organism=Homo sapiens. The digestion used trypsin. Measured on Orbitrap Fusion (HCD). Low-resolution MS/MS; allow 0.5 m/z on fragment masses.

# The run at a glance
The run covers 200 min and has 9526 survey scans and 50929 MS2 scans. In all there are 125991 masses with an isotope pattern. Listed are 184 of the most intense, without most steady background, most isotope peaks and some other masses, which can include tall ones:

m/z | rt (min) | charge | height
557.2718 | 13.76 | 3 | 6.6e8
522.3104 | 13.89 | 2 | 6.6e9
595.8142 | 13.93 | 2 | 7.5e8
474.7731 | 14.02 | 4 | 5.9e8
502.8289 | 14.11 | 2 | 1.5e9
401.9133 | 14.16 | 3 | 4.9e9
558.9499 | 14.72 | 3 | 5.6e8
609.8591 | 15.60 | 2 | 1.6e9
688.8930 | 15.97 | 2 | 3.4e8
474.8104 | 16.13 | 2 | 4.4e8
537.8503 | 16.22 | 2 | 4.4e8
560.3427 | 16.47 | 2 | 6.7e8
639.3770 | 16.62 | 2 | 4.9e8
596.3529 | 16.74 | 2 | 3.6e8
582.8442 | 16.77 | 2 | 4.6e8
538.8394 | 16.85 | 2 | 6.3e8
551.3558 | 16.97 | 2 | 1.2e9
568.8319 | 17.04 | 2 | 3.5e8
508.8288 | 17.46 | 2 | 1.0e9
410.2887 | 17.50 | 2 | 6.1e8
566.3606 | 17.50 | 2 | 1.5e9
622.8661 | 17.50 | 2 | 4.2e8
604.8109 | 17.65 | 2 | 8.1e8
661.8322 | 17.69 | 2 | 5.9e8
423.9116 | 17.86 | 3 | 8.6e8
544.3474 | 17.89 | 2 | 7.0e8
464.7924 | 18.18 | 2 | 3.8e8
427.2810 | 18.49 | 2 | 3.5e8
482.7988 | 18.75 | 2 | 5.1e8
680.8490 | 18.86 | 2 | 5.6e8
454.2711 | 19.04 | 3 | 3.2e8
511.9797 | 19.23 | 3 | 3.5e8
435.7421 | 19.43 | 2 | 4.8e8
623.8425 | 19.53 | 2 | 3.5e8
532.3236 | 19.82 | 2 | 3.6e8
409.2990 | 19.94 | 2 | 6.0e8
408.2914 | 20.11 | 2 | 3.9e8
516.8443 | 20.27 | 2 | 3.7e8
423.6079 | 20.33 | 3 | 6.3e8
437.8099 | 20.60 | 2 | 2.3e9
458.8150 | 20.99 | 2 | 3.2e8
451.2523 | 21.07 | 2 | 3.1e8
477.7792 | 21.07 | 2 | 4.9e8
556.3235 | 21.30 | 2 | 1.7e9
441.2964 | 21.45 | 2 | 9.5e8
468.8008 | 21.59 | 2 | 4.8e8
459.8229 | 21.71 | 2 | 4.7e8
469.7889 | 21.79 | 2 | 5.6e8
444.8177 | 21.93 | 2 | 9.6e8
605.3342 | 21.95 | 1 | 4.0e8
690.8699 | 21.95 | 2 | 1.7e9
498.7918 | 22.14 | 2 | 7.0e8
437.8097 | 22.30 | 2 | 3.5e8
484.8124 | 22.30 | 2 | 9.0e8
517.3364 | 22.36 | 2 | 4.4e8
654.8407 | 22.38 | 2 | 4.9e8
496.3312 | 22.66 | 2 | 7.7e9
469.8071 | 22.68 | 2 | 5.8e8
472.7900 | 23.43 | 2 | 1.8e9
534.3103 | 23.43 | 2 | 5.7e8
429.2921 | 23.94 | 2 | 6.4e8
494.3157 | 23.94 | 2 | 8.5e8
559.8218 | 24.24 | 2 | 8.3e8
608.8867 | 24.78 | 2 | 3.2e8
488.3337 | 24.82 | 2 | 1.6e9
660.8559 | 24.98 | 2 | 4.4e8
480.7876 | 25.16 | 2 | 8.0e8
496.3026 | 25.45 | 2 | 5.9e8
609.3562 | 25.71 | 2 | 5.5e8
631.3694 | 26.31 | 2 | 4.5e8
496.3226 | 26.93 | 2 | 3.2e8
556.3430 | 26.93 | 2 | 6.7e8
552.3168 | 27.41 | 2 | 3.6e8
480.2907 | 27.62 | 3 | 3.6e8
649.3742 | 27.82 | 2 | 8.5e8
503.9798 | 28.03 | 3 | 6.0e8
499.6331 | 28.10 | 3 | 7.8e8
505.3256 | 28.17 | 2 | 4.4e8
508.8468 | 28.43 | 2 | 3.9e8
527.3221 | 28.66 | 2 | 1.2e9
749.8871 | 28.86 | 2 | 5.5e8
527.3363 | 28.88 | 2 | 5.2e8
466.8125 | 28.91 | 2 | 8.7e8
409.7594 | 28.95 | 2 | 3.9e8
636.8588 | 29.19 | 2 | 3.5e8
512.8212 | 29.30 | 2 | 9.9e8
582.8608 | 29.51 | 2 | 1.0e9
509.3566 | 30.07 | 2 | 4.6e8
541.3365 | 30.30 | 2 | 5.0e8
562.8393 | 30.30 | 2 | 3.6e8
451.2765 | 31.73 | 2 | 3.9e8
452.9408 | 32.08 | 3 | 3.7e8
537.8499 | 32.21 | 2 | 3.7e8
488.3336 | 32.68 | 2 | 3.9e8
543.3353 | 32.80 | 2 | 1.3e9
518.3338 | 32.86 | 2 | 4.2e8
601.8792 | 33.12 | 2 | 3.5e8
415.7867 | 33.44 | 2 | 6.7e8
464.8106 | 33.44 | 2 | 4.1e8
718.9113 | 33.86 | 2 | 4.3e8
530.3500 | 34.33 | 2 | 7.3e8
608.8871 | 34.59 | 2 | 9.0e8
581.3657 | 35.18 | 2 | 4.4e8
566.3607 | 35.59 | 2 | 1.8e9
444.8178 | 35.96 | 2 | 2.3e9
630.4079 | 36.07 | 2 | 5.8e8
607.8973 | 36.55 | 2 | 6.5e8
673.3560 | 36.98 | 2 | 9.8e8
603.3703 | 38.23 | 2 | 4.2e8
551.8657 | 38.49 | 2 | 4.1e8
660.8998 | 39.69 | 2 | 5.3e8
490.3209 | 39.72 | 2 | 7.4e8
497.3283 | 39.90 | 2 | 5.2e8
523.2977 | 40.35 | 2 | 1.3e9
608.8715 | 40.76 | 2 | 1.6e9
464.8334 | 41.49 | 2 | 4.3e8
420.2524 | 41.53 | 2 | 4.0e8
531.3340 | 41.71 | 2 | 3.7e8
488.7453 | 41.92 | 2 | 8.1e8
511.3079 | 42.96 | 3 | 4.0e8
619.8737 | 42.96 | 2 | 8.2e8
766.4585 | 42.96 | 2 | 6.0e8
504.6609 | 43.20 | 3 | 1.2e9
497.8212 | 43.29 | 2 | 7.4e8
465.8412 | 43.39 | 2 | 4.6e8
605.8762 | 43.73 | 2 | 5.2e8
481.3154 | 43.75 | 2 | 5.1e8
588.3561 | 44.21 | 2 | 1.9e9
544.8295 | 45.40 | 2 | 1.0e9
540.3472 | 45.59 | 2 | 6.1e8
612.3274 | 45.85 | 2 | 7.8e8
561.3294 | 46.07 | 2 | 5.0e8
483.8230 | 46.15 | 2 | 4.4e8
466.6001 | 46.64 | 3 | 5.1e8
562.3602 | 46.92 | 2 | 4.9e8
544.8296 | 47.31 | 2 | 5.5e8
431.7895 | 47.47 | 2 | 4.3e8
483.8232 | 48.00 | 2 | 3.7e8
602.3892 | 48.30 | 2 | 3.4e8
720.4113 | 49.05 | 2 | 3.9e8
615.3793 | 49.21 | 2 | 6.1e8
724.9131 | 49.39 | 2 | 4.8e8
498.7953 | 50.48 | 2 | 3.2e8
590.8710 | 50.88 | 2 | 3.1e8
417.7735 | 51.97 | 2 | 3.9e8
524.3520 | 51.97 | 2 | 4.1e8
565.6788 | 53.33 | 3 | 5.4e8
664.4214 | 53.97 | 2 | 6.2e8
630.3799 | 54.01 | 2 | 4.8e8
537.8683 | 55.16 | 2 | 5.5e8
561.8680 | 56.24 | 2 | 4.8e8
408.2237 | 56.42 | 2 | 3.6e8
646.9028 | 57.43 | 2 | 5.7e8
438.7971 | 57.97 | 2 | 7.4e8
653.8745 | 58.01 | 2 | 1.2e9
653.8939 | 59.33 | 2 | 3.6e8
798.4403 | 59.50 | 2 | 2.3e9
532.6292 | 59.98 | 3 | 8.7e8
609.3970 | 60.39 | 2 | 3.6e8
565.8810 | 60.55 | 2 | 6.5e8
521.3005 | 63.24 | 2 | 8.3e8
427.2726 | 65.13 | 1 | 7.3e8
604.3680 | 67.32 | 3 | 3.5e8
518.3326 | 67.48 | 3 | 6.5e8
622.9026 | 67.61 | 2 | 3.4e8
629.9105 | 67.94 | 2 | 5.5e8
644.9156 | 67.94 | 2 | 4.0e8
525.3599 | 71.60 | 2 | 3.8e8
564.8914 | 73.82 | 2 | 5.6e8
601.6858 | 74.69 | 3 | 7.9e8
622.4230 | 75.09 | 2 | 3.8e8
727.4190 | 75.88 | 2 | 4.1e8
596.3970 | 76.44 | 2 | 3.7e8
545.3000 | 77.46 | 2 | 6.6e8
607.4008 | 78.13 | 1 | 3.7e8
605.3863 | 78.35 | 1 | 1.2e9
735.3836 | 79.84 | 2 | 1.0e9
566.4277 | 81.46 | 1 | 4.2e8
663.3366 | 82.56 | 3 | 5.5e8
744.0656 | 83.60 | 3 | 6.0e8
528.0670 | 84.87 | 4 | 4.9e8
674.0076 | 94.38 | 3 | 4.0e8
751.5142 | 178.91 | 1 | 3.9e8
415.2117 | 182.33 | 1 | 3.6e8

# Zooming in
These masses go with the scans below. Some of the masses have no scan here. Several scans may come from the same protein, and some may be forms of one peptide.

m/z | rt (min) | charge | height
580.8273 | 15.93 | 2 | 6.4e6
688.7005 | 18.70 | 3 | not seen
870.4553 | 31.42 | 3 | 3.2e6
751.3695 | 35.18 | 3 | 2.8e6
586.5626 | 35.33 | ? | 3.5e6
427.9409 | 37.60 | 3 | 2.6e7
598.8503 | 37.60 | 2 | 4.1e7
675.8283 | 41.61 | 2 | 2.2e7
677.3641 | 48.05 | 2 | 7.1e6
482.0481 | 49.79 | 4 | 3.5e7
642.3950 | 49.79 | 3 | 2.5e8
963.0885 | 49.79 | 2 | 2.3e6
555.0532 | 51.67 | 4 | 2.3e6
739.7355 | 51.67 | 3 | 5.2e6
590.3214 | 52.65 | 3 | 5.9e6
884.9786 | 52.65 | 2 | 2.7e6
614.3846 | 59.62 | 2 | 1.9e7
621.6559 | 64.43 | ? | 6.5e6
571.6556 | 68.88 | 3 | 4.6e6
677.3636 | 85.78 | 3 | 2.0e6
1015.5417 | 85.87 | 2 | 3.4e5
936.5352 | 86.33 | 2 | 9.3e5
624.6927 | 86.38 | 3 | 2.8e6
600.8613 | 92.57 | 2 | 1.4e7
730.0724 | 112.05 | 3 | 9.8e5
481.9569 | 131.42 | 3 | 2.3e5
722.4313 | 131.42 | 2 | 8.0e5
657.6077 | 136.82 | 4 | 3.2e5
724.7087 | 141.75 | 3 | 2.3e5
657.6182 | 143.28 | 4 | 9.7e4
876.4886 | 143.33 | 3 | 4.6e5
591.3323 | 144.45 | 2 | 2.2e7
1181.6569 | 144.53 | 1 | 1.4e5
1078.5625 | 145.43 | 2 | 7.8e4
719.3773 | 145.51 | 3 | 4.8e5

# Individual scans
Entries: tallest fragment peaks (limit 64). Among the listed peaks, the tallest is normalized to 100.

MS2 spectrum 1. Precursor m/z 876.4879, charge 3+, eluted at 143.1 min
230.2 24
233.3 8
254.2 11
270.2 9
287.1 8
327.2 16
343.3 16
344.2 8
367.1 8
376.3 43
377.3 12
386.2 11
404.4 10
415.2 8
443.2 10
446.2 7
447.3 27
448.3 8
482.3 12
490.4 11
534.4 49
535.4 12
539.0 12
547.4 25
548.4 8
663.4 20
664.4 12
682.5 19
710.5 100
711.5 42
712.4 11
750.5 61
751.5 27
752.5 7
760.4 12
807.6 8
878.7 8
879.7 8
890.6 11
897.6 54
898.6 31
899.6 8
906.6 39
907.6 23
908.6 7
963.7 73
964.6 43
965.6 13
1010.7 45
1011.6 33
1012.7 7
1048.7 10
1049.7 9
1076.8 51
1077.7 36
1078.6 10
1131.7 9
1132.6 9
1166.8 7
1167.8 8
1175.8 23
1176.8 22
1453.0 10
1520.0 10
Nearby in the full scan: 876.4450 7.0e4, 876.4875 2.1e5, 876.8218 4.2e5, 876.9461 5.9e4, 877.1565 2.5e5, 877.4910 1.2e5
Interpreted peaks: 376.3 y1; 447.3 y2; 534.4 y3; 663.4 y4; 750.5 y5; 897.6 y6; 1010.7 y7; 1166.8 y9; 1453.0 y12; 343.3 b1; 490.4 b2; 547.4 b3; 710.5 b4; 807.6 b5; 404.4 b5²⁺; 906.6 b6; 963.7 b7; 1076.8 b8; 539.0 b8²⁺; 1175.8 b9; 760.4 b13²⁺; 682.5 a4; 878.7 a6; 1048.7 a8; 377.3 y1 isotope; 448.3 y2 isotope; 535.4 y3 isotope; 548.4 b3 isotope; 664.4 y4 isotope; 711.5 b4 isotope; 751.5 y5 isotope; 898.6 y6 isotope; 907.6 b6 isotope; 964.6 b7 isotope; 1011.6 y7 isotope; 1077.7 b8 isotope
Top candidate: [+229.1629]-IFGYPVGIVGNN[+0.9840]GVLFSESAK[+229.1629]
P(correct): 85%
Could also be: [+229.1629]-IFGYPVGIVGN[+0.9840]NGVLFSESAK[+229.1629], probability 15%

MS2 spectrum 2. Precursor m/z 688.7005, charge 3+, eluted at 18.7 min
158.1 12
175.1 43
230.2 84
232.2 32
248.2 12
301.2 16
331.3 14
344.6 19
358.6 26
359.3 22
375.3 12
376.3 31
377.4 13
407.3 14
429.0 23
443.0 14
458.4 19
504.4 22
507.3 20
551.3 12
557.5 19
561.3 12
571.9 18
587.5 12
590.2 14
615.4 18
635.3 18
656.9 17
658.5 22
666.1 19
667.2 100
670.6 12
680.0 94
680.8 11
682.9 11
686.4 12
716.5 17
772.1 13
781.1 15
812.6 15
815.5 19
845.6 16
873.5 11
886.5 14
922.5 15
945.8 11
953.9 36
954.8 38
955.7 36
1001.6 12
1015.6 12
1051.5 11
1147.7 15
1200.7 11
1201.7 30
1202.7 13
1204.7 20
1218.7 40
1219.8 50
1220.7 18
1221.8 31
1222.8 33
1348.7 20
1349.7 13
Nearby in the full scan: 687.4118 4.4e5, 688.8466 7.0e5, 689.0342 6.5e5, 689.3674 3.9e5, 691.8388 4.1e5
Interpreted peaks: 175.1 y1; 375.3 y3; 504.4 y4; 922.5 y8; 1051.5 y9; 1348.7 y12; 587.5 b1; 407.3 b3²⁺; 443.0 b4²⁺; 507.3 b5²⁺; 571.9 b6²⁺; 781.1 b10²⁺; 845.6 b11²⁺; 945.8 b13²⁺; 158.1 y1-NH3; 656.9 b8-H2O²⁺; 772.1 b10-H2O²⁺; 615.4 b7²⁺ or y5-H2O; 666.1 b8²⁺ or y12-H2O²⁺; 716.5 b2 or b9²⁺; 682.9 precursor-H2O³⁺; 1349.7 y12 isotope
Top candidate: [+229.1629]-K[+229.1629]EPAEESTTEESLR
P(correct): 99%
Could also be: none found

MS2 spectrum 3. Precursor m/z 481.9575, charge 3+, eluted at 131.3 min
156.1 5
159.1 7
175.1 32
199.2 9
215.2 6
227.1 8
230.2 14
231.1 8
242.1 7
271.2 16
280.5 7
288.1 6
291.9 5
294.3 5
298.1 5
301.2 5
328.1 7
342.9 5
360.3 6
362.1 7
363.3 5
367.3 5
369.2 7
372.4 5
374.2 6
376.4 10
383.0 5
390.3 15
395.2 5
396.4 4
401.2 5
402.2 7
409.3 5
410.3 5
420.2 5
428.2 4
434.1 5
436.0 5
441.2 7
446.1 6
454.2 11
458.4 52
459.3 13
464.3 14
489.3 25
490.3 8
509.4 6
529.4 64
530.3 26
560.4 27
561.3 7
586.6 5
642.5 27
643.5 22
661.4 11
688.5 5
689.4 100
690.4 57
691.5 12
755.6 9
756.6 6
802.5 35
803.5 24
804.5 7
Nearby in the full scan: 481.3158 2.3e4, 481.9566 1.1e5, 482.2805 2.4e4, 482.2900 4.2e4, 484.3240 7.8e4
Interpreted peaks: 175.1 y1; 458.4 y4; 529.4 y5; 642.5 y6; 755.6 y7; 390.3 b1; 489.3 b2; 560.4 b3; 689.4 b4; 802.5 b5; 271.2 y2-NH3; 661.4 a4; 459.3 y4 isotope; 490.3 b2 isotope; 530.3 y5 isotope; 561.3 b3 isotope; 690.4 b4 isotope; 756.6 y7 isotope
Top candidate: [+229.1629]-C[+57.0215]VAEIIAGLIR
P(correct): 99%
Could also be: none found

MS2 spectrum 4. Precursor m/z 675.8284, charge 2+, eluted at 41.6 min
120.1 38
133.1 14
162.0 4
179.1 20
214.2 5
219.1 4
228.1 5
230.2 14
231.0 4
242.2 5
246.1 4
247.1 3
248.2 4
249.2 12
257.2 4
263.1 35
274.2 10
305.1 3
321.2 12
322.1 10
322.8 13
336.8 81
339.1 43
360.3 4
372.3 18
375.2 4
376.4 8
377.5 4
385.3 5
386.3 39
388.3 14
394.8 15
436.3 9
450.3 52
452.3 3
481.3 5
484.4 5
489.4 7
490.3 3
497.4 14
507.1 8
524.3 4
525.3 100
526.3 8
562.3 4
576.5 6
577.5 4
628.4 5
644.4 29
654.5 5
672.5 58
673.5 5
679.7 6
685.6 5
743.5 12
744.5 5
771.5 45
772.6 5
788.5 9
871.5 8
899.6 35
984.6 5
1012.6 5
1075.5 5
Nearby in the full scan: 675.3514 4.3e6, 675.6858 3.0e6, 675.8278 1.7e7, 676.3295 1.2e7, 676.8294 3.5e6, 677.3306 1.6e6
Interpreted peaks: 179.1 y1; 339.1 y2; 452.3 y3; 388.3 b2; 525.3 b3; 672.5 b4; 336.8 b4²⁺; 771.5 b5; 386.3 b5²⁺; 899.6 b6; 450.3 b6²⁺; 1012.6 b7; 321.2 y2-H2O; 562.3 y4-H2O; 654.5 b4-H2O; 360.3 a2; 497.4 a3; 644.4 a4; 743.5 a5; 871.5 a6; 984.6 a7; 120.1 imm(F); 526.3 b3 isotope; 673.5 b4 isotope; 772.6 b5 isotope
Top candidate: [+229.1629]-GTHFVQLC[+57.0215]C[+57.0215]
P(correct): 99%
Could also be: none found

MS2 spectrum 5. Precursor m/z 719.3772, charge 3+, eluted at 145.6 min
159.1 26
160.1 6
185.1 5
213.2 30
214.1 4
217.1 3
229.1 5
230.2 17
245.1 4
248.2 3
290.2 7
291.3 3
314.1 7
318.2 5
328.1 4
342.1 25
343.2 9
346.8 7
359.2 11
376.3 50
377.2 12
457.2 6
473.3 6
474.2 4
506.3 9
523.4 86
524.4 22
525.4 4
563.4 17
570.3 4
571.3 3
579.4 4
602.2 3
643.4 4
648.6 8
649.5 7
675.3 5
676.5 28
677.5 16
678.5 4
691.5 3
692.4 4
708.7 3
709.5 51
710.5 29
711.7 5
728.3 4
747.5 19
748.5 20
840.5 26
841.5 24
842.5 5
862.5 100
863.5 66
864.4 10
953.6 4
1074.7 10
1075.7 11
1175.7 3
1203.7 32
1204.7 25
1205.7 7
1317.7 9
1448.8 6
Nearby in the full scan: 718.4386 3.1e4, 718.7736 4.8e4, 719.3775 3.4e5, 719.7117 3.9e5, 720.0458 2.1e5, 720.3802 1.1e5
Interpreted peaks: 376.3 y1; 523.4 y2; 709.5 y3; 840.5 y4; 953.6 y5; 359.2 b1; 506.3 b2; 563.4 b3; 676.5 b4; 747.5 b5; 862.5 b6; 1074.7 b8; 1203.7 b9; 691.5 y3-H2O; 692.4 y3-NH3; 159.1 imm(W); 377.2 y1 isotope; 524.4 y2 isotope; 710.5 y3 isotope; 863.5 b6 isotope; 1204.7 b9 isotope
Top candidate: [+229.1629]-EFGIADPDEIMWFK[+229.1629]
P(correct): 99%
Could also be: none found

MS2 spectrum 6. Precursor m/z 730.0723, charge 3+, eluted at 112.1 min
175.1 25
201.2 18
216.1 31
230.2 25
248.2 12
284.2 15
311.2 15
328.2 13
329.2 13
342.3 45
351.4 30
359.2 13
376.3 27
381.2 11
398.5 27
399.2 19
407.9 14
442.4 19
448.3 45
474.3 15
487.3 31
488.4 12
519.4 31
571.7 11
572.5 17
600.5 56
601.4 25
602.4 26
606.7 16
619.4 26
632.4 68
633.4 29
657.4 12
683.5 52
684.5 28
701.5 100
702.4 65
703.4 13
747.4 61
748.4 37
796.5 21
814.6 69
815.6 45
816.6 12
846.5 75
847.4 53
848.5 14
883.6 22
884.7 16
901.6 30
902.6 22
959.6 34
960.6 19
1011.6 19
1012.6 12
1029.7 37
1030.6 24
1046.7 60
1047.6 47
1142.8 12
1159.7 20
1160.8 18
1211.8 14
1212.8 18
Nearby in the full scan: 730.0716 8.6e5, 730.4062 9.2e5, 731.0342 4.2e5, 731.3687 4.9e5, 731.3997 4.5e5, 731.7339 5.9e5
Interpreted peaks: 175.1 y1; 448.3 y4; 519.4 y5; 632.4 y6; 747.4 y7; 846.5 y8; 959.6 y9; 1046.7 y10; 1159.7 y11; 359.2 b1; 487.3 b2; 600.5 b3; 701.5 b4; 814.6 b5; 901.6 b6; 1029.7 b7; 1142.8 b8; 683.5 b4-H2O; 796.5 b5-H2O; 883.6 b6-H2O; 1011.6 b7-H2O; 488.4 b2 isotope; 601.4 b3 isotope; 633.4 y6 isotope; 684.5 b4-H2O isotope; 748.4 y7 isotope; 815.6 b5 isotope; 847.4 y8 isotope; 884.7 b6-H2O isotope; 902.6 b6 isotope; 960.6 y9 isotope; 1030.6 b7 isotope; 1047.6 y10 isotope; 1160.8 y11 isotope
Top candidate: [+229.1629]-EQITISQLSLVDLAGSER
P(correct): 99%
Could also be: none found

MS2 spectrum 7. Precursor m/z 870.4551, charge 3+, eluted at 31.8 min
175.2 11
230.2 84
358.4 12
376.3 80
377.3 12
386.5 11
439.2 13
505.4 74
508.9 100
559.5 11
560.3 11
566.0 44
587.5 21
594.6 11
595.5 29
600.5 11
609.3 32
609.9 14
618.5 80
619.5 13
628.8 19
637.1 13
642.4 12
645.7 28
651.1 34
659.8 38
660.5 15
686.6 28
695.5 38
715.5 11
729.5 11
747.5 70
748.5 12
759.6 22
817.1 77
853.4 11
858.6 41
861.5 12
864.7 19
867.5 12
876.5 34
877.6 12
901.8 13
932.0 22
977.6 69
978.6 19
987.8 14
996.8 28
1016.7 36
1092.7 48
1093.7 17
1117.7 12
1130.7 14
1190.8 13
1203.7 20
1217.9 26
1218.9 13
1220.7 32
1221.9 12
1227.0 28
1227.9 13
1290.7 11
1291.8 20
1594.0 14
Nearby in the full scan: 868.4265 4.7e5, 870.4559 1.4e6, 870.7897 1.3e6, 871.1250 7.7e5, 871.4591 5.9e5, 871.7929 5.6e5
Interpreted peaks: 376.3 y1; 505.4 y2; 618.5 y3; 747.5 y4; 876.5 y5; 977.6 y6; 1092.7 y7; 1220.7 y8; 1291.8 y9; 1594.0 y12; 587.5 b1; 715.5 b2; 1016.7 b5; 508.9 b5²⁺; 1130.7 b6; 566.0 b6²⁺; 1217.9 b7; 609.3 b7²⁺; 659.8 b8²⁺; 695.5 b9²⁺; 759.6 b10²⁺; 817.1 b11²⁺; 867.5 b12²⁺; 932.0 b13²⁺; 996.8 b14²⁺; 1117.7 b16²⁺; 729.5 y4-H2O; 1203.7 y8-NH3; 651.1 b8-H2O²⁺; 686.6 b9-H2O²⁺; 987.8 b14-H2O²⁺; 559.5 a1; 358.4 b2²⁺ or y1-H2O; 600.5 y3-H2O or b7-H2O²⁺; 858.6 b12-H2O²⁺ or y5-H2O; 864.7 precursor-H2O³⁺; 377.3 y1 isotope; 619.5 y3 isotope; 748.5 y4 isotope; 877.6 y5 isotope; 978.6 y6 isotope; 1093.7 y7 isotope; 1218.9 b7 isotope
Top candidate: [+229.1629]-K[+229.1629]QGEDNSTAQDTEELEK[+229.1629]
P(correct): 99%
Could also be: none found

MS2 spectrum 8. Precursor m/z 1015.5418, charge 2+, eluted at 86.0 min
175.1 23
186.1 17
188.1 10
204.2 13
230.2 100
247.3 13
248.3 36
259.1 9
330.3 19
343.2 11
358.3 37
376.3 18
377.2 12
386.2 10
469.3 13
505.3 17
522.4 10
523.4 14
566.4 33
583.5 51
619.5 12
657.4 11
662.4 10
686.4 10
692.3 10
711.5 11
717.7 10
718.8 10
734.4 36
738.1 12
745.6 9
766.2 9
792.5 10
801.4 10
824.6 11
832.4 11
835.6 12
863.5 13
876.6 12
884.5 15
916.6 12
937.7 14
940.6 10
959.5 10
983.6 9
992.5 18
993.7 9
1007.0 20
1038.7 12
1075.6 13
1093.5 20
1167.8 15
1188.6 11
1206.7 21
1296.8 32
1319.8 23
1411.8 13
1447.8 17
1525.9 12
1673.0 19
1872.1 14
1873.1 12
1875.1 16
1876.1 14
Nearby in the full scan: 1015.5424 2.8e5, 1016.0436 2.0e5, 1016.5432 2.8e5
Interpreted peaks: 175.1 y1; 583.5 y5; 711.5 y6; 824.6 y7; 937.7 y8; 1038.7 y9; 1167.8 y10; 1296.8 y11; 1411.8 y12; 1525.9 y13; 1673.0 y14; 358.3 b1; 505.3 b2; 619.5 b3; 734.4 b4; 863.5 b5; 992.5 b6; 1093.5 b7; 1206.7 b8; 1319.8 b9; 1447.8 b10; 259.1 y2-NH3; 566.4 y5-NH3; 1075.6 b7-H2O; 1188.6 b8-H2O; 330.3 a1; 835.6 a5; 469.3 y4-NH3 or y8²⁺; 993.7 b6 isotope
Top candidate: [+229.1629]-QFNDEETLLQPPLTR
P(correct): 99%
Could also be: none found

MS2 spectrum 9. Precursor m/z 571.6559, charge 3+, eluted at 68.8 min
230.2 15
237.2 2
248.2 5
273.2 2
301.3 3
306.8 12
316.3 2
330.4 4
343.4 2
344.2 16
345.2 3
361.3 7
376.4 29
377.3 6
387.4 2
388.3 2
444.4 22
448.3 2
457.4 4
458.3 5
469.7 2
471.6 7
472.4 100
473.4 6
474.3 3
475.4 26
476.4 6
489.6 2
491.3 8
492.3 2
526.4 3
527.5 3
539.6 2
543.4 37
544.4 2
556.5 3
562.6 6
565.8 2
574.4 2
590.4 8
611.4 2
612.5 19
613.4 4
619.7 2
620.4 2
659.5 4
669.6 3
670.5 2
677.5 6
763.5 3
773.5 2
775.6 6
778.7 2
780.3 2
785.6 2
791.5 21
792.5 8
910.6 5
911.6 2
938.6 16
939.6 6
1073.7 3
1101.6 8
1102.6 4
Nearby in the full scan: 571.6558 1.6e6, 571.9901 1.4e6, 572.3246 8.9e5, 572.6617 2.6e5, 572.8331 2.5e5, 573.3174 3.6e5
Interpreted peaks: 376.4 y1; 475.4 y2; 612.5 y3; 306.8 y3²⁺; 775.6 y4; 491.3 b2; 590.4 b3; 677.5 b4; 791.5 b5; 938.6 b6; 1101.6 b7; 457.4 y2-H2O; 659.5 b4-H2O; 773.5 b5-H2O; 476.4 y2 isotope; 492.3 b2 isotope; 613.4 y3 isotope; 792.5 b5 isotope; 939.6 b6 isotope; 1102.6 b7 isotope
Top candidate: [+229.1629]-FNVSNFYHVK[+229.1629]
P(correct): 99%
Could also be: none found

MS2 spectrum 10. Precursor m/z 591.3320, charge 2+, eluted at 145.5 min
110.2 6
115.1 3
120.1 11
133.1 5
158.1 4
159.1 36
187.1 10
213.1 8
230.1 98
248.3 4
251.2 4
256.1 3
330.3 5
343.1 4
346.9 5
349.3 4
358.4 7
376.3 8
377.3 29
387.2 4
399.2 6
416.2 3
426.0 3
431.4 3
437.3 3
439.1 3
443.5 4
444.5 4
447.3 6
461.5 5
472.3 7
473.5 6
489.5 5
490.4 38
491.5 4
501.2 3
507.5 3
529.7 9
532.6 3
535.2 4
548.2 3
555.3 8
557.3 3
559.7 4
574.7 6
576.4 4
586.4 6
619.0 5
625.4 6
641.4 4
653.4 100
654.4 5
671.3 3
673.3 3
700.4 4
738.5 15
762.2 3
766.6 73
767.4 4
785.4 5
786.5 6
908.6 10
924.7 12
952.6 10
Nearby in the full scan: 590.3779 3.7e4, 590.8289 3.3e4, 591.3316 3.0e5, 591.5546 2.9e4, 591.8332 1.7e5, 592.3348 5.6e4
Interpreted peaks: 133.1 y1; 230.1 y2; 416.2 y3; 377.3 b1; 490.4 b2; 653.4 b3; 766.6 b4; 952.6 b5; 115.1 y1-H2O; 213.1 y2-NH3; 399.2 y3-NH3; 472.3 b2-H2O; 349.3 a1; 625.4 a3; 738.5 a4; 120.1 imm(F); 159.1 imm(W); 491.5 b2 isotope; 654.4 b3 isotope
Top candidate: [+229.1629]-FLYIWPN
P(correct): 99%
Could also be: none found

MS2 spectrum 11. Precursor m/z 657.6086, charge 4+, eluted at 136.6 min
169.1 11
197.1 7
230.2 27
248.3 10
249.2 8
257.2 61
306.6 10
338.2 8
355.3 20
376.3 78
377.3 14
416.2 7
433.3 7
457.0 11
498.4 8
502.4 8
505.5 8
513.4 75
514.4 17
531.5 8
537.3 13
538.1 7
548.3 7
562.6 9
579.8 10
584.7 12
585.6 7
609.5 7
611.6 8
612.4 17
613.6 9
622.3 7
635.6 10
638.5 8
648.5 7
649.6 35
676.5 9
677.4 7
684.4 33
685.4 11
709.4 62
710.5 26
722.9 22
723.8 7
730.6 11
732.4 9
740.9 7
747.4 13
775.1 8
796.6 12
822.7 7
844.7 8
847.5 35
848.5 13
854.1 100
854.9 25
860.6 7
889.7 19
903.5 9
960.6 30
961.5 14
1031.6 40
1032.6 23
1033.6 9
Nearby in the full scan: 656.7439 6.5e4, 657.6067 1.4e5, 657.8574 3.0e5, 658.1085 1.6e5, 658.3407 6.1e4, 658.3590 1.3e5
Interpreted peaks: 376.3 y1; 513.4 y2; 257.2 y2²⁺; 612.4 y3; 709.4 y4; 355.3 y4²⁺; 822.7 y5; 730.6 y10²⁺; 537.3 b3; 684.4 b4; 847.5 b5; 1031.6 b7; 649.6 b9²⁺; 722.9 b10²⁺; 796.6 b11²⁺; 854.1 b12²⁺; 903.5 b13²⁺; 377.3 y1 isotope; 514.4 y2 isotope; 613.6 y3 isotope; 685.4 b4 isotope; 710.5 y4 isotope; 848.5 b5 isotope; 1032.6 b7 isotope
Top candidate: [+229.1629]-GYSFYLAHEFFDVLPVHK[+229.1629]
P(correct): 99%
Could also be: none found

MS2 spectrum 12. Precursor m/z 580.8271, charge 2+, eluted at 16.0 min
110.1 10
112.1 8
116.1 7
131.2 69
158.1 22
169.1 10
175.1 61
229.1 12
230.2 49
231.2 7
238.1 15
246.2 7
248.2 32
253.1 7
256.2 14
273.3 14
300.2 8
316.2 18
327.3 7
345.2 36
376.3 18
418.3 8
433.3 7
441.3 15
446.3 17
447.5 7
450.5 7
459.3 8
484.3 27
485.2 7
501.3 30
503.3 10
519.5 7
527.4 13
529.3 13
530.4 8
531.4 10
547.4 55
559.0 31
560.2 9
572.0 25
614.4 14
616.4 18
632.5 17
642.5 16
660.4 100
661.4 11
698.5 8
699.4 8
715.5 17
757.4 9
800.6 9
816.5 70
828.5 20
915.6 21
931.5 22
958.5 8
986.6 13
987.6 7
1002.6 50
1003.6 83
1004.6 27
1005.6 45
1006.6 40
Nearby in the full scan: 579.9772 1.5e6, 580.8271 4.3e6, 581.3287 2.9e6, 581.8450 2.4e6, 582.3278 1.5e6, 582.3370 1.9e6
Interpreted peaks: 175.1 y1; 246.2 y2; 501.3 y5; 614.4 y6; 715.5 y7; 816.5 y8; 345.2 b1; 446.3 b2; 547.4 b3; 660.4 b4; 757.4 b5; 828.5 b6; 915.6 b7; 986.6 b8; 229.1 y2-NH3; 316.2 y3-NH3; 484.3 y5-NH3; 698.5 y7-NH3; 529.3 b3-H2O; 642.5 b4-H2O; 418.3 a2; 519.5 a3; 632.5 a4; 958.5 a8; 572.0 precursor-H2O²⁺; 485.2 y5-NH3 isotope; 661.4 b4 isotope; 987.6 b8 isotope
Top candidate: [+229.1629]-DTTLPASAR
P(correct): 99%
Could also be: none found

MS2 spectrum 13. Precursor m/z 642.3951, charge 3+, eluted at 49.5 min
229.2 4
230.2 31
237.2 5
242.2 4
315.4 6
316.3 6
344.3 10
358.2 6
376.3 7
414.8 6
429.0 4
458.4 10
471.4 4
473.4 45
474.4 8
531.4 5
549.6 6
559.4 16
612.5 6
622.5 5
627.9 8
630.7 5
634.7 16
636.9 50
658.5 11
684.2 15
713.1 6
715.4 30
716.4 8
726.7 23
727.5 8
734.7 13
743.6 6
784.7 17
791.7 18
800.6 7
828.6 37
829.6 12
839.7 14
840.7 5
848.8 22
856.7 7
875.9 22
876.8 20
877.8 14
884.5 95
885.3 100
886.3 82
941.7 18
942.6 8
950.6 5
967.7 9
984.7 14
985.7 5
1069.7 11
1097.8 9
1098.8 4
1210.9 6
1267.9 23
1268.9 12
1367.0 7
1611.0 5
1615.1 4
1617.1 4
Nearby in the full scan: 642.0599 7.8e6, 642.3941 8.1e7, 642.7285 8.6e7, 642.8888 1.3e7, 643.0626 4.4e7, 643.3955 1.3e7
Interpreted peaks: 376.3 y1; 473.4 y2; 237.2 y2²⁺; 315.4 y3²⁺; 743.6 y4; 856.7 y5; 429.0 y5²⁺; 984.7 y6; 1097.8 y7; 549.6 y7²⁺; 1210.9 y8; 1267.9 y9; 634.7 y9²⁺; 1367.0 y10; 684.2 y10²⁺; 734.7 y11²⁺; 791.7 y12²⁺; 344.3 b1; 458.4 b2; 559.4 b3; 658.5 b4; 715.4 b5; 828.6 b6; 414.8 b6²⁺; 941.7 b7; 471.4 b7²⁺; 1069.7 b8; 612.5 y3-NH3; 839.7 y5-NH3; 967.7 y6-NH3; 531.4 a3; 474.4 y2 isotope; 716.4 b5 isotope; 829.6 b6 isotope; 840.7 y5-NH3 isotope; 942.6 b7 isotope; 985.7 y6 isotope; 1098.8 y7 isotope; 1268.9 y9 isotope
Top candidate: [+229.1629]-NNTVGLIQLNRPK[+229.1629]
P(correct): 99%
Could also be: none found

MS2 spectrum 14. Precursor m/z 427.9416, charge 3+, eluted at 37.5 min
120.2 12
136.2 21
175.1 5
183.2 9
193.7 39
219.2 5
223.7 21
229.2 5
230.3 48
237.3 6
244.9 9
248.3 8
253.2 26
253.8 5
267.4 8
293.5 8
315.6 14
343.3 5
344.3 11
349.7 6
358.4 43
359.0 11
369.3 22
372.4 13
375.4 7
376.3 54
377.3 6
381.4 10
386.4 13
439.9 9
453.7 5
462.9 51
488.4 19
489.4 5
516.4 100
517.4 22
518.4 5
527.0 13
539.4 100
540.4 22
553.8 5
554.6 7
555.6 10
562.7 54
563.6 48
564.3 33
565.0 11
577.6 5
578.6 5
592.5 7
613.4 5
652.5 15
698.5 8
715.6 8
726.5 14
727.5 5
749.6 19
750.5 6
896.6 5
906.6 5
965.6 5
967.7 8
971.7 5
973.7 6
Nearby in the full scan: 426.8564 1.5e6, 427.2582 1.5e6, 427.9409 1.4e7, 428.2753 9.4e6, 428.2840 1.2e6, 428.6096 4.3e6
Interpreted peaks: 376.3 y1; 539.4 y2; 652.5 y3; 439.9 y5²⁺; 965.6 y6; 315.6 b4²⁺; 372.4 b5²⁺; 906.6 b6; 358.4 y1-H2O; 386.4 b2-H2O; 136.2 imm(Y); 377.3 y1 isotope; 540.4 y2 isotope
Top candidate: [+229.1629]-SSLLIYK[+229.1629]
P(correct): 80%
Could also be: anything else, probability 20%

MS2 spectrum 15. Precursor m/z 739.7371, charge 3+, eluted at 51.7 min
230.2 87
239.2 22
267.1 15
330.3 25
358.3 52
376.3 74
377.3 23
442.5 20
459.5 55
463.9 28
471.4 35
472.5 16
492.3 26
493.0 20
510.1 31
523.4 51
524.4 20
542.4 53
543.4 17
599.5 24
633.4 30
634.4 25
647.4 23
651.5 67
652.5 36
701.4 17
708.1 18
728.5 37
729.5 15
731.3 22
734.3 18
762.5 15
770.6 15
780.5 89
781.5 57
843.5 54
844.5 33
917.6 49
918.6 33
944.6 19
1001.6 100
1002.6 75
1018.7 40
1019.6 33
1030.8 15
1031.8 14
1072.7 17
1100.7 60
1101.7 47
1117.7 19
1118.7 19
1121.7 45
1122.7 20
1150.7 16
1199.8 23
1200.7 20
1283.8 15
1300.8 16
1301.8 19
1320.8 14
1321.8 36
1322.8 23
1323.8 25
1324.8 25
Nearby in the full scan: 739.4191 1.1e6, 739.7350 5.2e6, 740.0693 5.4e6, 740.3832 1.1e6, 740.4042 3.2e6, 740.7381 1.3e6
Interpreted peaks: 376.3 y1; 523.4 y2; 651.5 y3; 780.5 y4; 917.6 y5; 1018.7 y6; 510.1 y6²⁺; 1117.7 y7; 358.3 b2; 471.4 b3; 542.4 b4; 599.5 b5; 728.5 b6; 843.5 b7; 944.6 b8; 1001.6 b9; 1100.7 b10; 1199.8 b11; 1300.8 b12; 633.4 y3-H2O; 762.5 y4-H2O; 463.9 b8-H2O²⁺; 492.3 b9-H2O²⁺; 330.3 a2; 377.3 y1 isotope; 543.4 b4 isotope; 652.5 y3 isotope; 729.5 b6 isotope; 781.5 y4 isotope; 844.5 b7 isotope; 918.6 y5 isotope; 1002.6 b9 isotope; 1019.6 y6 isotope; 1101.7 b10 isotope; 1200.7 b11 isotope
Top candidate: [+229.1629]-GALAGEDTGVVTHEQFK[+229.1629]
P(correct): 99%
Could also be: none found

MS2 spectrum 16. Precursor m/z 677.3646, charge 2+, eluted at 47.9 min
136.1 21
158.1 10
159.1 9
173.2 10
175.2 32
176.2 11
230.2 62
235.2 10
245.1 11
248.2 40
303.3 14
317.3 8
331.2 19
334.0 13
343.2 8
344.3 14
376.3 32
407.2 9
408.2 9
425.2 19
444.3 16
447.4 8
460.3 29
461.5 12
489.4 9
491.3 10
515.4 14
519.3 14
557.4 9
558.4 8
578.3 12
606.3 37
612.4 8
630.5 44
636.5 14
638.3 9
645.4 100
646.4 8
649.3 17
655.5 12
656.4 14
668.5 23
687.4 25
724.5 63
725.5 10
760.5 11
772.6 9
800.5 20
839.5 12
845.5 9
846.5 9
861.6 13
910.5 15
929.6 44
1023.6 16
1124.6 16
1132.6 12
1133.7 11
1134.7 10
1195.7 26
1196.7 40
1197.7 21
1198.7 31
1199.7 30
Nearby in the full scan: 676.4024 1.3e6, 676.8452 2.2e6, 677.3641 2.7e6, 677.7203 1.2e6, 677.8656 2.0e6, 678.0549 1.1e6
Interpreted peaks: 175.2 y1; 425.2 y3; 724.5 y6; 839.5 y7; 910.5 y8; 1023.6 y9; 331.2 b1; 444.3 b2; 515.4 b3; 630.5 b4; 687.4 b5; 800.5 b6; 929.6 b7; 408.2 y3-NH3; 649.3 y5-H2O; 612.4 b4-H2O; 303.3 a1; 668.5 precursor-H2O²⁺; 136.1 imm(Y); 725.5 y6 isotope
Top candidate: [+229.1629]-TLADGLEYSR
P(correct): 99%
Could also be: none found

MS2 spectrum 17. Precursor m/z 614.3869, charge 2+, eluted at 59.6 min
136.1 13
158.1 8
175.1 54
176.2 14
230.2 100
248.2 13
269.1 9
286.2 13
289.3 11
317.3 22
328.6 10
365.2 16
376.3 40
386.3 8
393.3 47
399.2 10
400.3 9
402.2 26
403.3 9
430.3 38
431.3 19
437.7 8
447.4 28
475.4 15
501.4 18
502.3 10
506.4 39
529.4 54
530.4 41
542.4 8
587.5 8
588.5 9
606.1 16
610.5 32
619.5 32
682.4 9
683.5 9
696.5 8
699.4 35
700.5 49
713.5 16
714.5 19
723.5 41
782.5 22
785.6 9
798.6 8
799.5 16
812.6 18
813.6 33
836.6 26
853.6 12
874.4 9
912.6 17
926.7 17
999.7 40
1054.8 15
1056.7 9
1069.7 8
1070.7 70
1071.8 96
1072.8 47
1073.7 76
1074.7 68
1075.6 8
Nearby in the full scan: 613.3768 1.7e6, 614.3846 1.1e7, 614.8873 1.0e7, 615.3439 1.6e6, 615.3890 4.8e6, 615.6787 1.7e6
Interpreted peaks: 175.1 y1; 699.4 y6; 798.6 y7; 317.3 b1; 430.3 b2; 529.4 b3; 713.5 b5; 812.6 b6; 158.1 y1-NH3; 286.2 y2-NH3; 399.2 y3-NH3; 682.4 y6-NH3; 289.3 a1; 501.4 a3
Top candidate: [+229.1629]-SLVPSVLQR
P(correct): 99%
Could also be: none found

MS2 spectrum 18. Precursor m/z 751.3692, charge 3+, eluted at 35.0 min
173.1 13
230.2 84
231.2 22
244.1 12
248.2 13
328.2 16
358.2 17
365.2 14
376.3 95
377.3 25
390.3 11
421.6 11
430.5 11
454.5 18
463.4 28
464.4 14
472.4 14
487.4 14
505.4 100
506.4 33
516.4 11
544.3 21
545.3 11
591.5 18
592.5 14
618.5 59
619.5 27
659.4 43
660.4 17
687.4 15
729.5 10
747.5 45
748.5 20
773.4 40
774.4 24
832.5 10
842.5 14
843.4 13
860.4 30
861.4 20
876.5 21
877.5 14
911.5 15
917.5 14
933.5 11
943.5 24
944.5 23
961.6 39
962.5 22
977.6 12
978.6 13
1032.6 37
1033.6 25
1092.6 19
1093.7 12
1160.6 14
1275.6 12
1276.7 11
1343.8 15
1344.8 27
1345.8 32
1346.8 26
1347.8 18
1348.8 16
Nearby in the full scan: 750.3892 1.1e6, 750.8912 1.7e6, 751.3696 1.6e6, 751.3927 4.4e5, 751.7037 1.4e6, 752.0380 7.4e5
Against scan 7, this peptide measures about 357.26 Da lighter. The peaks in common include scan 7's y1, y2, y3, y4, y5, y6 and y7. Shifted by that mass: that scan's b5 to 659.4 (b4 here), b6 to 773.4 (b5 here), b7 to 860.4 (b6 here).
Interpreted peaks: 376.3 y1; 505.4 y2; 618.5 y3; 747.5 y4; 876.5 y5; 977.6 y6; 1092.6 y7; 544.3 b3; 659.4 b4; 773.4 b5; 860.4 b6; 961.6 b7; 1032.6 b8; 1160.6 b9; 1275.6 b10; 487.4 y2-H2O; 729.5 y4-H2O; 842.5 b6-H2O; 943.5 b7-H2O; 516.4 a3; 832.5 a6; 933.5 a7; 358.2 b1 or y1-H2O; 377.3 y1 isotope; 506.4 y2 isotope; 619.5 y3 isotope; 660.4 b4 isotope; 748.5 y4 isotope; 774.4 b5 isotope; 861.4 b6 isotope; 877.5 y5 isotope; 962.5 b7 isotope; 1033.6 b8 isotope; 1093.7 y7 isotope; 1276.7 b10 isotope
Top candidate: [+229.1629]-QGEDNSTAQDTEELEK[+229.1629]
P(correct): 99%
Could also be: none found

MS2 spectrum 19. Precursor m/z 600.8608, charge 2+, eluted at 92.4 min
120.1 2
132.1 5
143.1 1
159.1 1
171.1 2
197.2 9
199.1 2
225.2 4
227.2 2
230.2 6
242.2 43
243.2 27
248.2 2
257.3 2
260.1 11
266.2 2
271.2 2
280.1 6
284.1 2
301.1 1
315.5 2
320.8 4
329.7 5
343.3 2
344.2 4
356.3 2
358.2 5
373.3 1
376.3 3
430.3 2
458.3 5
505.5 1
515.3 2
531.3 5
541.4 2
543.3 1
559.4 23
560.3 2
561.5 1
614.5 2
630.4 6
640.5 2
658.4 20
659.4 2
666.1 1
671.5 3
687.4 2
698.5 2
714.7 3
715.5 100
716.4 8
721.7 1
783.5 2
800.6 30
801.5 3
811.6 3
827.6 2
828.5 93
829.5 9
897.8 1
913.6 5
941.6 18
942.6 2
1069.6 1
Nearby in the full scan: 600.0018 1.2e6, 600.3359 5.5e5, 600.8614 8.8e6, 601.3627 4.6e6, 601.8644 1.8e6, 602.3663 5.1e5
Relative to scan 13, this peptide measures about 724.46 Da lighter. Shared peaks include scan 13's b1, b2, b3, b4, b5, b6, b7 and b8. Moved by the same mass: scan 13's y5 to 132.1 (y1 here), y6 to 260.1 (y2 here), y7 to 373.3 (y3 here).
Interpreted peaks: 132.1 y1; 260.1 y2; 373.3 y3; 344.2 b1; 458.3 b2; 559.4 b3; 658.4 b4; 715.5 b5; 828.5 b6; 941.6 b7; 1069.6 b8; 242.2 y2-H2O; 541.4 b3-H2O; 640.5 b4-H2O; 698.5 b5-NH3; 811.6 b6-NH3; 531.3 a3; 630.4 a4; 800.6 a6; 913.6 a7; 560.3 b3 isotope; 659.4 b4 isotope; 716.4 b5 isotope; 829.5 b6 isotope; 942.6 b7 isotope
Top candidate: [+229.1629]-NNTVGLIQL
P(correct): 99%
Could also be: none found

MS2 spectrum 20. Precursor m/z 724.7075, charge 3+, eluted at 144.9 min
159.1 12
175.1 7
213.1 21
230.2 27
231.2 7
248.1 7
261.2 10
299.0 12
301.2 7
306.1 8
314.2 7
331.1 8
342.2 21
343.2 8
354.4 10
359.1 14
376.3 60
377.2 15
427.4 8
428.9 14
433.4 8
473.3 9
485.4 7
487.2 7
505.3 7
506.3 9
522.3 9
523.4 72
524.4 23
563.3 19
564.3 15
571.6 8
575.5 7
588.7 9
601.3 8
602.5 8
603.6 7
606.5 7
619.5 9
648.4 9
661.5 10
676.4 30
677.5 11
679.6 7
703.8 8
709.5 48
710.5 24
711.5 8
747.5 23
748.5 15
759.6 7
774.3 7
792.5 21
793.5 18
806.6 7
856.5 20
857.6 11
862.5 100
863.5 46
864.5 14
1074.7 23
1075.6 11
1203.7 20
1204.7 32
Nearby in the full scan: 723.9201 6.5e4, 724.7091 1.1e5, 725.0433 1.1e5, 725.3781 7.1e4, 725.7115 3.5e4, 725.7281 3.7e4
Against scan 5, the neutral mass is about 15.99 Da heavier. Recurring here: that scan's b4, b5, b6, b8, b9, y1, y2 and y3. Moved by the same mass: scan 5's y4 to 856.5.
Interpreted peaks: 376.3 y1; 523.4 y2; 709.5 y3; 856.5 y4; 428.9 y4²⁺; 485.4 y5²⁺; 506.3 b2; 563.3 b3; 676.4 b4; 747.5 b5; 862.5 b6; 1074.7 b8; 1203.7 b9; 159.1 imm(W); 377.2 y1 isotope; 524.4 y2 isotope; 677.5 b4 isotope; 710.5 y3 isotope; 857.6 y4 isotope; 863.5 b6 isotope; 1075.6 b8 isotope
Top candidate: [+229.1629]-EFGIADPDEIM[+15.9949]WFK[+229.1629]
P(correct): 99%
Could also be: none found

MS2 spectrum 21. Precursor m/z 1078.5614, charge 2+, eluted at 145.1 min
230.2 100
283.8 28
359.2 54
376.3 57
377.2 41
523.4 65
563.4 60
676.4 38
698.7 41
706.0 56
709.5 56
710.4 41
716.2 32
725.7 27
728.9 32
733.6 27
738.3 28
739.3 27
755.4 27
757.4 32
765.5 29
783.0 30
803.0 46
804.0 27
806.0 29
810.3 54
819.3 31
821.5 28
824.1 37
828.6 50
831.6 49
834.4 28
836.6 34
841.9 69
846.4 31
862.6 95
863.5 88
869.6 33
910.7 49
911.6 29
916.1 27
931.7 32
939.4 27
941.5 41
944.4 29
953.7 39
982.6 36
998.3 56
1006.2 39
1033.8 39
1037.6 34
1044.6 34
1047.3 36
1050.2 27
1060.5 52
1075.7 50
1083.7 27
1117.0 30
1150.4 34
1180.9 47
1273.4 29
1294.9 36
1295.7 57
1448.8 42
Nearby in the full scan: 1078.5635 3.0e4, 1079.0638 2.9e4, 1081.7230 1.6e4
The same neutral mass as scan 5, at another charge. The peaks in common include that scan's b1, b3, b4, b6, y1, y2, y3 and y5.
Interpreted peaks: 376.3 y1; 523.4 y2; 709.5 y3; 953.7 y5; 1294.9 y8; 359.2 b1; 563.4 b3; 676.4 b4; 862.6 b6; 941.5 b7-H2O; 834.4 a6
Top candidate: [+229.1629]-EFGIADPDEIMWFK[+229.1629]
P(correct): 99%
Could also be: none found

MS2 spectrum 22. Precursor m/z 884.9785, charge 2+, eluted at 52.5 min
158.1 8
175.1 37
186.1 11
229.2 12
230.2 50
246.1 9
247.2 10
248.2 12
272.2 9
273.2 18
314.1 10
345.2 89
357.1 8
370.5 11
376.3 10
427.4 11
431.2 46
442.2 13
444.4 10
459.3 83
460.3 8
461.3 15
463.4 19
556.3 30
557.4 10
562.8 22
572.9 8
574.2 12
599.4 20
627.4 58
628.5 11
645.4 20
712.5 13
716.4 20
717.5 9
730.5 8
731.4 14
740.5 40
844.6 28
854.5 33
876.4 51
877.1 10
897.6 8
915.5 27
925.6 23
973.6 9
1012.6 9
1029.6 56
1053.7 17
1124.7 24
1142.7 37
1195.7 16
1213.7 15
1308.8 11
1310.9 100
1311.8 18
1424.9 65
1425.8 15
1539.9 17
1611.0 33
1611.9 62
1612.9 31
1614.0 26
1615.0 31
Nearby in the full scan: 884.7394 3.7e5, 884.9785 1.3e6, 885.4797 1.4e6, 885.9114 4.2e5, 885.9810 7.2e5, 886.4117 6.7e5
Interpreted peaks: 175.1 y1; 246.1 y2; 461.3 y4; 645.4 y6; 716.4 y7; 844.6 y8; 915.5 y9; 1029.6 y10; 1142.7 y11; 1213.7 y12; 1310.9 y13; 1424.9 y14; 345.2 b1; 459.3 b2; 556.3 b3; 627.4 b4; 740.5 b5; 854.5 b6; 925.6 b7; 1053.7 b8; 1124.7 b9; 1195.7 b10; 1308.8 b11; 158.1 y1-NH3; 229.2 y2-NH3; 444.4 y4-NH3; 1012.6 y10-NH3; 442.2 b2-NH3; 431.2 a2; 599.4 a4; 712.5 a5; 897.6 y9-H2O or a7; 876.4 precursor-H2O²⁺; 460.3 b2 isotope; 628.5 b4 isotope; 717.5 y7 isotope; 1311.8 y13 isotope; 1425.8 y14 isotope
Top candidate: [+229.1629]-DNPALNAQAALSQAR
P(correct): 99%
Could also be: none found

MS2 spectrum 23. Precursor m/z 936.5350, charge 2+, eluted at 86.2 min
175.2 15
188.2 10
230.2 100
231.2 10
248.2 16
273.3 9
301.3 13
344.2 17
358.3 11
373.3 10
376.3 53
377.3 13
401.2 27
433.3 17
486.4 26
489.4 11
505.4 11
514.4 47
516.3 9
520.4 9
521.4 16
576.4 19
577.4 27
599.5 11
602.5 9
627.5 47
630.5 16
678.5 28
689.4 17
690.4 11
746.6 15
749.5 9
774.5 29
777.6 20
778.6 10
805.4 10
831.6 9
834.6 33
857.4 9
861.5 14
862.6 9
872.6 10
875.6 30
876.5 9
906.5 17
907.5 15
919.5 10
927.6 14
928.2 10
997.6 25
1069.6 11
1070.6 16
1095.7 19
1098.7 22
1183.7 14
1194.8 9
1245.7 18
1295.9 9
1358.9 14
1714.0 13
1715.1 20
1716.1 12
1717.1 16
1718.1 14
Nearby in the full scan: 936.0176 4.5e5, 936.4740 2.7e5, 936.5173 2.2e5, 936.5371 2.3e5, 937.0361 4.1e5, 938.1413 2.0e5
Interpreted peaks: 376.3 y1; 433.3 y2; 520.4 y3; 577.4 y4; 678.5 y5; 777.6 y6; 834.6 y7; 997.6 y8; 1098.7 y9; 1245.7 y10; 1358.9 y11; 344.2 b1; 401.2 b2; 514.4 b3; 627.5 b4; 774.5 b5; 875.6 b6; 1095.7 b8; 1194.8 b9; 1295.9 b10; 358.3 y1-H2O; 373.3 a2; 486.4 a3; 599.5 a4; 927.6 precursor-H2O²⁺; 377.3 y1 isotope; 778.6 y6 isotope; 876.5 b6 isotope
Top candidate: [+229.1629]-NGLLFTYGVTGSGK[+229.1629]
P(correct): 99%
Could also be: none found

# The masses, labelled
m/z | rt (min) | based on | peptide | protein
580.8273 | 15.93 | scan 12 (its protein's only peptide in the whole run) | [+229.1629]-DTTLPASAR | HMMR (rests on one peptide)
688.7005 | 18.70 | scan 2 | [+229.1629]-K[+229.1629]EPAEESTTEESLR | ZFYVE9
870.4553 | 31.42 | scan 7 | [+229.1629]-K[+229.1629]QGEDNSTAQDTEELEK[+229.1629] | MTDH
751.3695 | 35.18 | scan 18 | [+229.1629]-QGEDNSTAQDTEELEK[+229.1629] | MTDH
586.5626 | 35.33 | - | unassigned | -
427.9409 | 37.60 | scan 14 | [+229.1629]-SSLLIYK[+229.1629] (uncertain) | ICE2 (or a close relative), if the peptide is right
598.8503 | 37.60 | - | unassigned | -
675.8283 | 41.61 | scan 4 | [+229.1629]-GTHFVQLC[+57.0215]C[+57.0215] | MCCC2
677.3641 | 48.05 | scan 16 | [+229.1629]-TLADGLEYSR | MMUT
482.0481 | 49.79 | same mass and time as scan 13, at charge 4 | [+229.1629]-NNTVGLIQLNRPK[+229.1629] | ECHS1
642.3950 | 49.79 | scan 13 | [+229.1629]-NNTVGLIQLNRPK[+229.1629] | ECHS1
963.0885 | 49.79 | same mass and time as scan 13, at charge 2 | [+229.1629]-NNTVGLIQLNRPK[+229.1629] | ECHS1
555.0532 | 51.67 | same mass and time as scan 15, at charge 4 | [+229.1629]-GALAGEDTGVVTHEQFK[+229.1629] | PAK6
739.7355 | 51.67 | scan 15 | [+229.1629]-GALAGEDTGVVTHEQFK[+229.1629] | PAK6
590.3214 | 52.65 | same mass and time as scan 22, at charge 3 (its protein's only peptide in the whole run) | [+229.1629]-DNPALNAQAALSQAR | ZNRD2 (rests on one peptide)
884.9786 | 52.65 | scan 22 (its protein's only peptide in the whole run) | [+229.1629]-DNPALNAQAALSQAR | ZNRD2 (rests on one peptide)
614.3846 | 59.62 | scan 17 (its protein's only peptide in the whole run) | [+229.1629]-SLVPSVLQR | CFC1B (or a close relative) (rests on one peptide)
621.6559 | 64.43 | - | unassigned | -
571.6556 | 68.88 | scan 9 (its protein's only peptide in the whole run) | [+229.1629]-FNVSNFYHVK[+229.1629] | PPIL2 (rests on one peptide)
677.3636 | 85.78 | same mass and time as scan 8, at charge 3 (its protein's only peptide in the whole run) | [+229.1629]-QFNDEETLLQPPLTR | STX17 (rests on one peptide)
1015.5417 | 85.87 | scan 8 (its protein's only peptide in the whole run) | [+229.1629]-QFNDEETLLQPPLTR | STX17 (rests on one peptide)
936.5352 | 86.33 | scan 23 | [+229.1629]-NGLLFTYGVTGSGK[+229.1629] | KIF23
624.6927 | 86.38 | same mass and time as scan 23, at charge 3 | [+229.1629]-NGLLFTYGVTGSGK[+229.1629] | KIF23
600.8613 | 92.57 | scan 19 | [+229.1629]-NNTVGLIQL | ECHS1
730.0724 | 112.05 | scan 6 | [+229.1629]-EQITISQLSLVDLAGSER | KIF23
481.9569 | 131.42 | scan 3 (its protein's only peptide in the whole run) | [+229.1629]-C[+57.0215]VAEIIAGLIR | PSME4 (rests on one peptide)
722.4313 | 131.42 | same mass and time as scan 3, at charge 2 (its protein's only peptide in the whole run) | [+229.1629]-C[+57.0215]VAEIIAGLIR | PSME4 (rests on one peptide)
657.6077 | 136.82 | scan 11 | [+229.1629]-GYSFYLAHEFFDVLPVHK[+229.1629] | NDUFAF7
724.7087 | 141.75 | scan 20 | [+229.1629]-EFGIADPDEIM[+15.9949]WFK[+229.1629] | ACOX1
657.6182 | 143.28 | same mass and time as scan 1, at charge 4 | [+229.1629]-IFGYPVGIVGNN[+0.9840]GVLFSESAK[+229.1629] (site uncertain) | MCCC2
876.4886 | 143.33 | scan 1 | [+229.1629]-IFGYPVGIVGNN[+0.9840]GVLFSESAK[+229.1629] (site uncertain) | MCCC2
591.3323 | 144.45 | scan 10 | [+229.1629]-FLYIWPN | MCCC2
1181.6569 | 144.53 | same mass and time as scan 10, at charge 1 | [+229.1629]-FLYIWPN | MCCC2
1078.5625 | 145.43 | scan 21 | [+229.1629]-EFGIADPDEIMWFK[+229.1629] | ACOX1
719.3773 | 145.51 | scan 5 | [+229.1629]-EFGIADPDEIMWFK[+229.1629] | ACOX1

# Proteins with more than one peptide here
- Scans 1, 4 and 10: 3 peptides of Methylcrotonoyl-CoA carboxylase beta chain, mitochondrial (MCCC2, Q9HCC0). These scans cover residues 362-382, 384-392 and 461-467 of its 563 residues.
- Scans 6 and 23: 2 peptides of Kinesin-like protein KIF23 (KIF23, Q02241). These scans cover residues 105-118 and 326-343 of its 960 residues.
- Scans 7 and 18: 2 peptides of Protein LYRIC (MTDH, Q86UE4). These scans cover residues 451-467 of its 582 residues.
- Scans 13 and 19: 2 peptides of Enoyl-CoA hydratase, mitochondrial (ECHS1, P30084). These scans cover residues 44-56 of its 290 residues.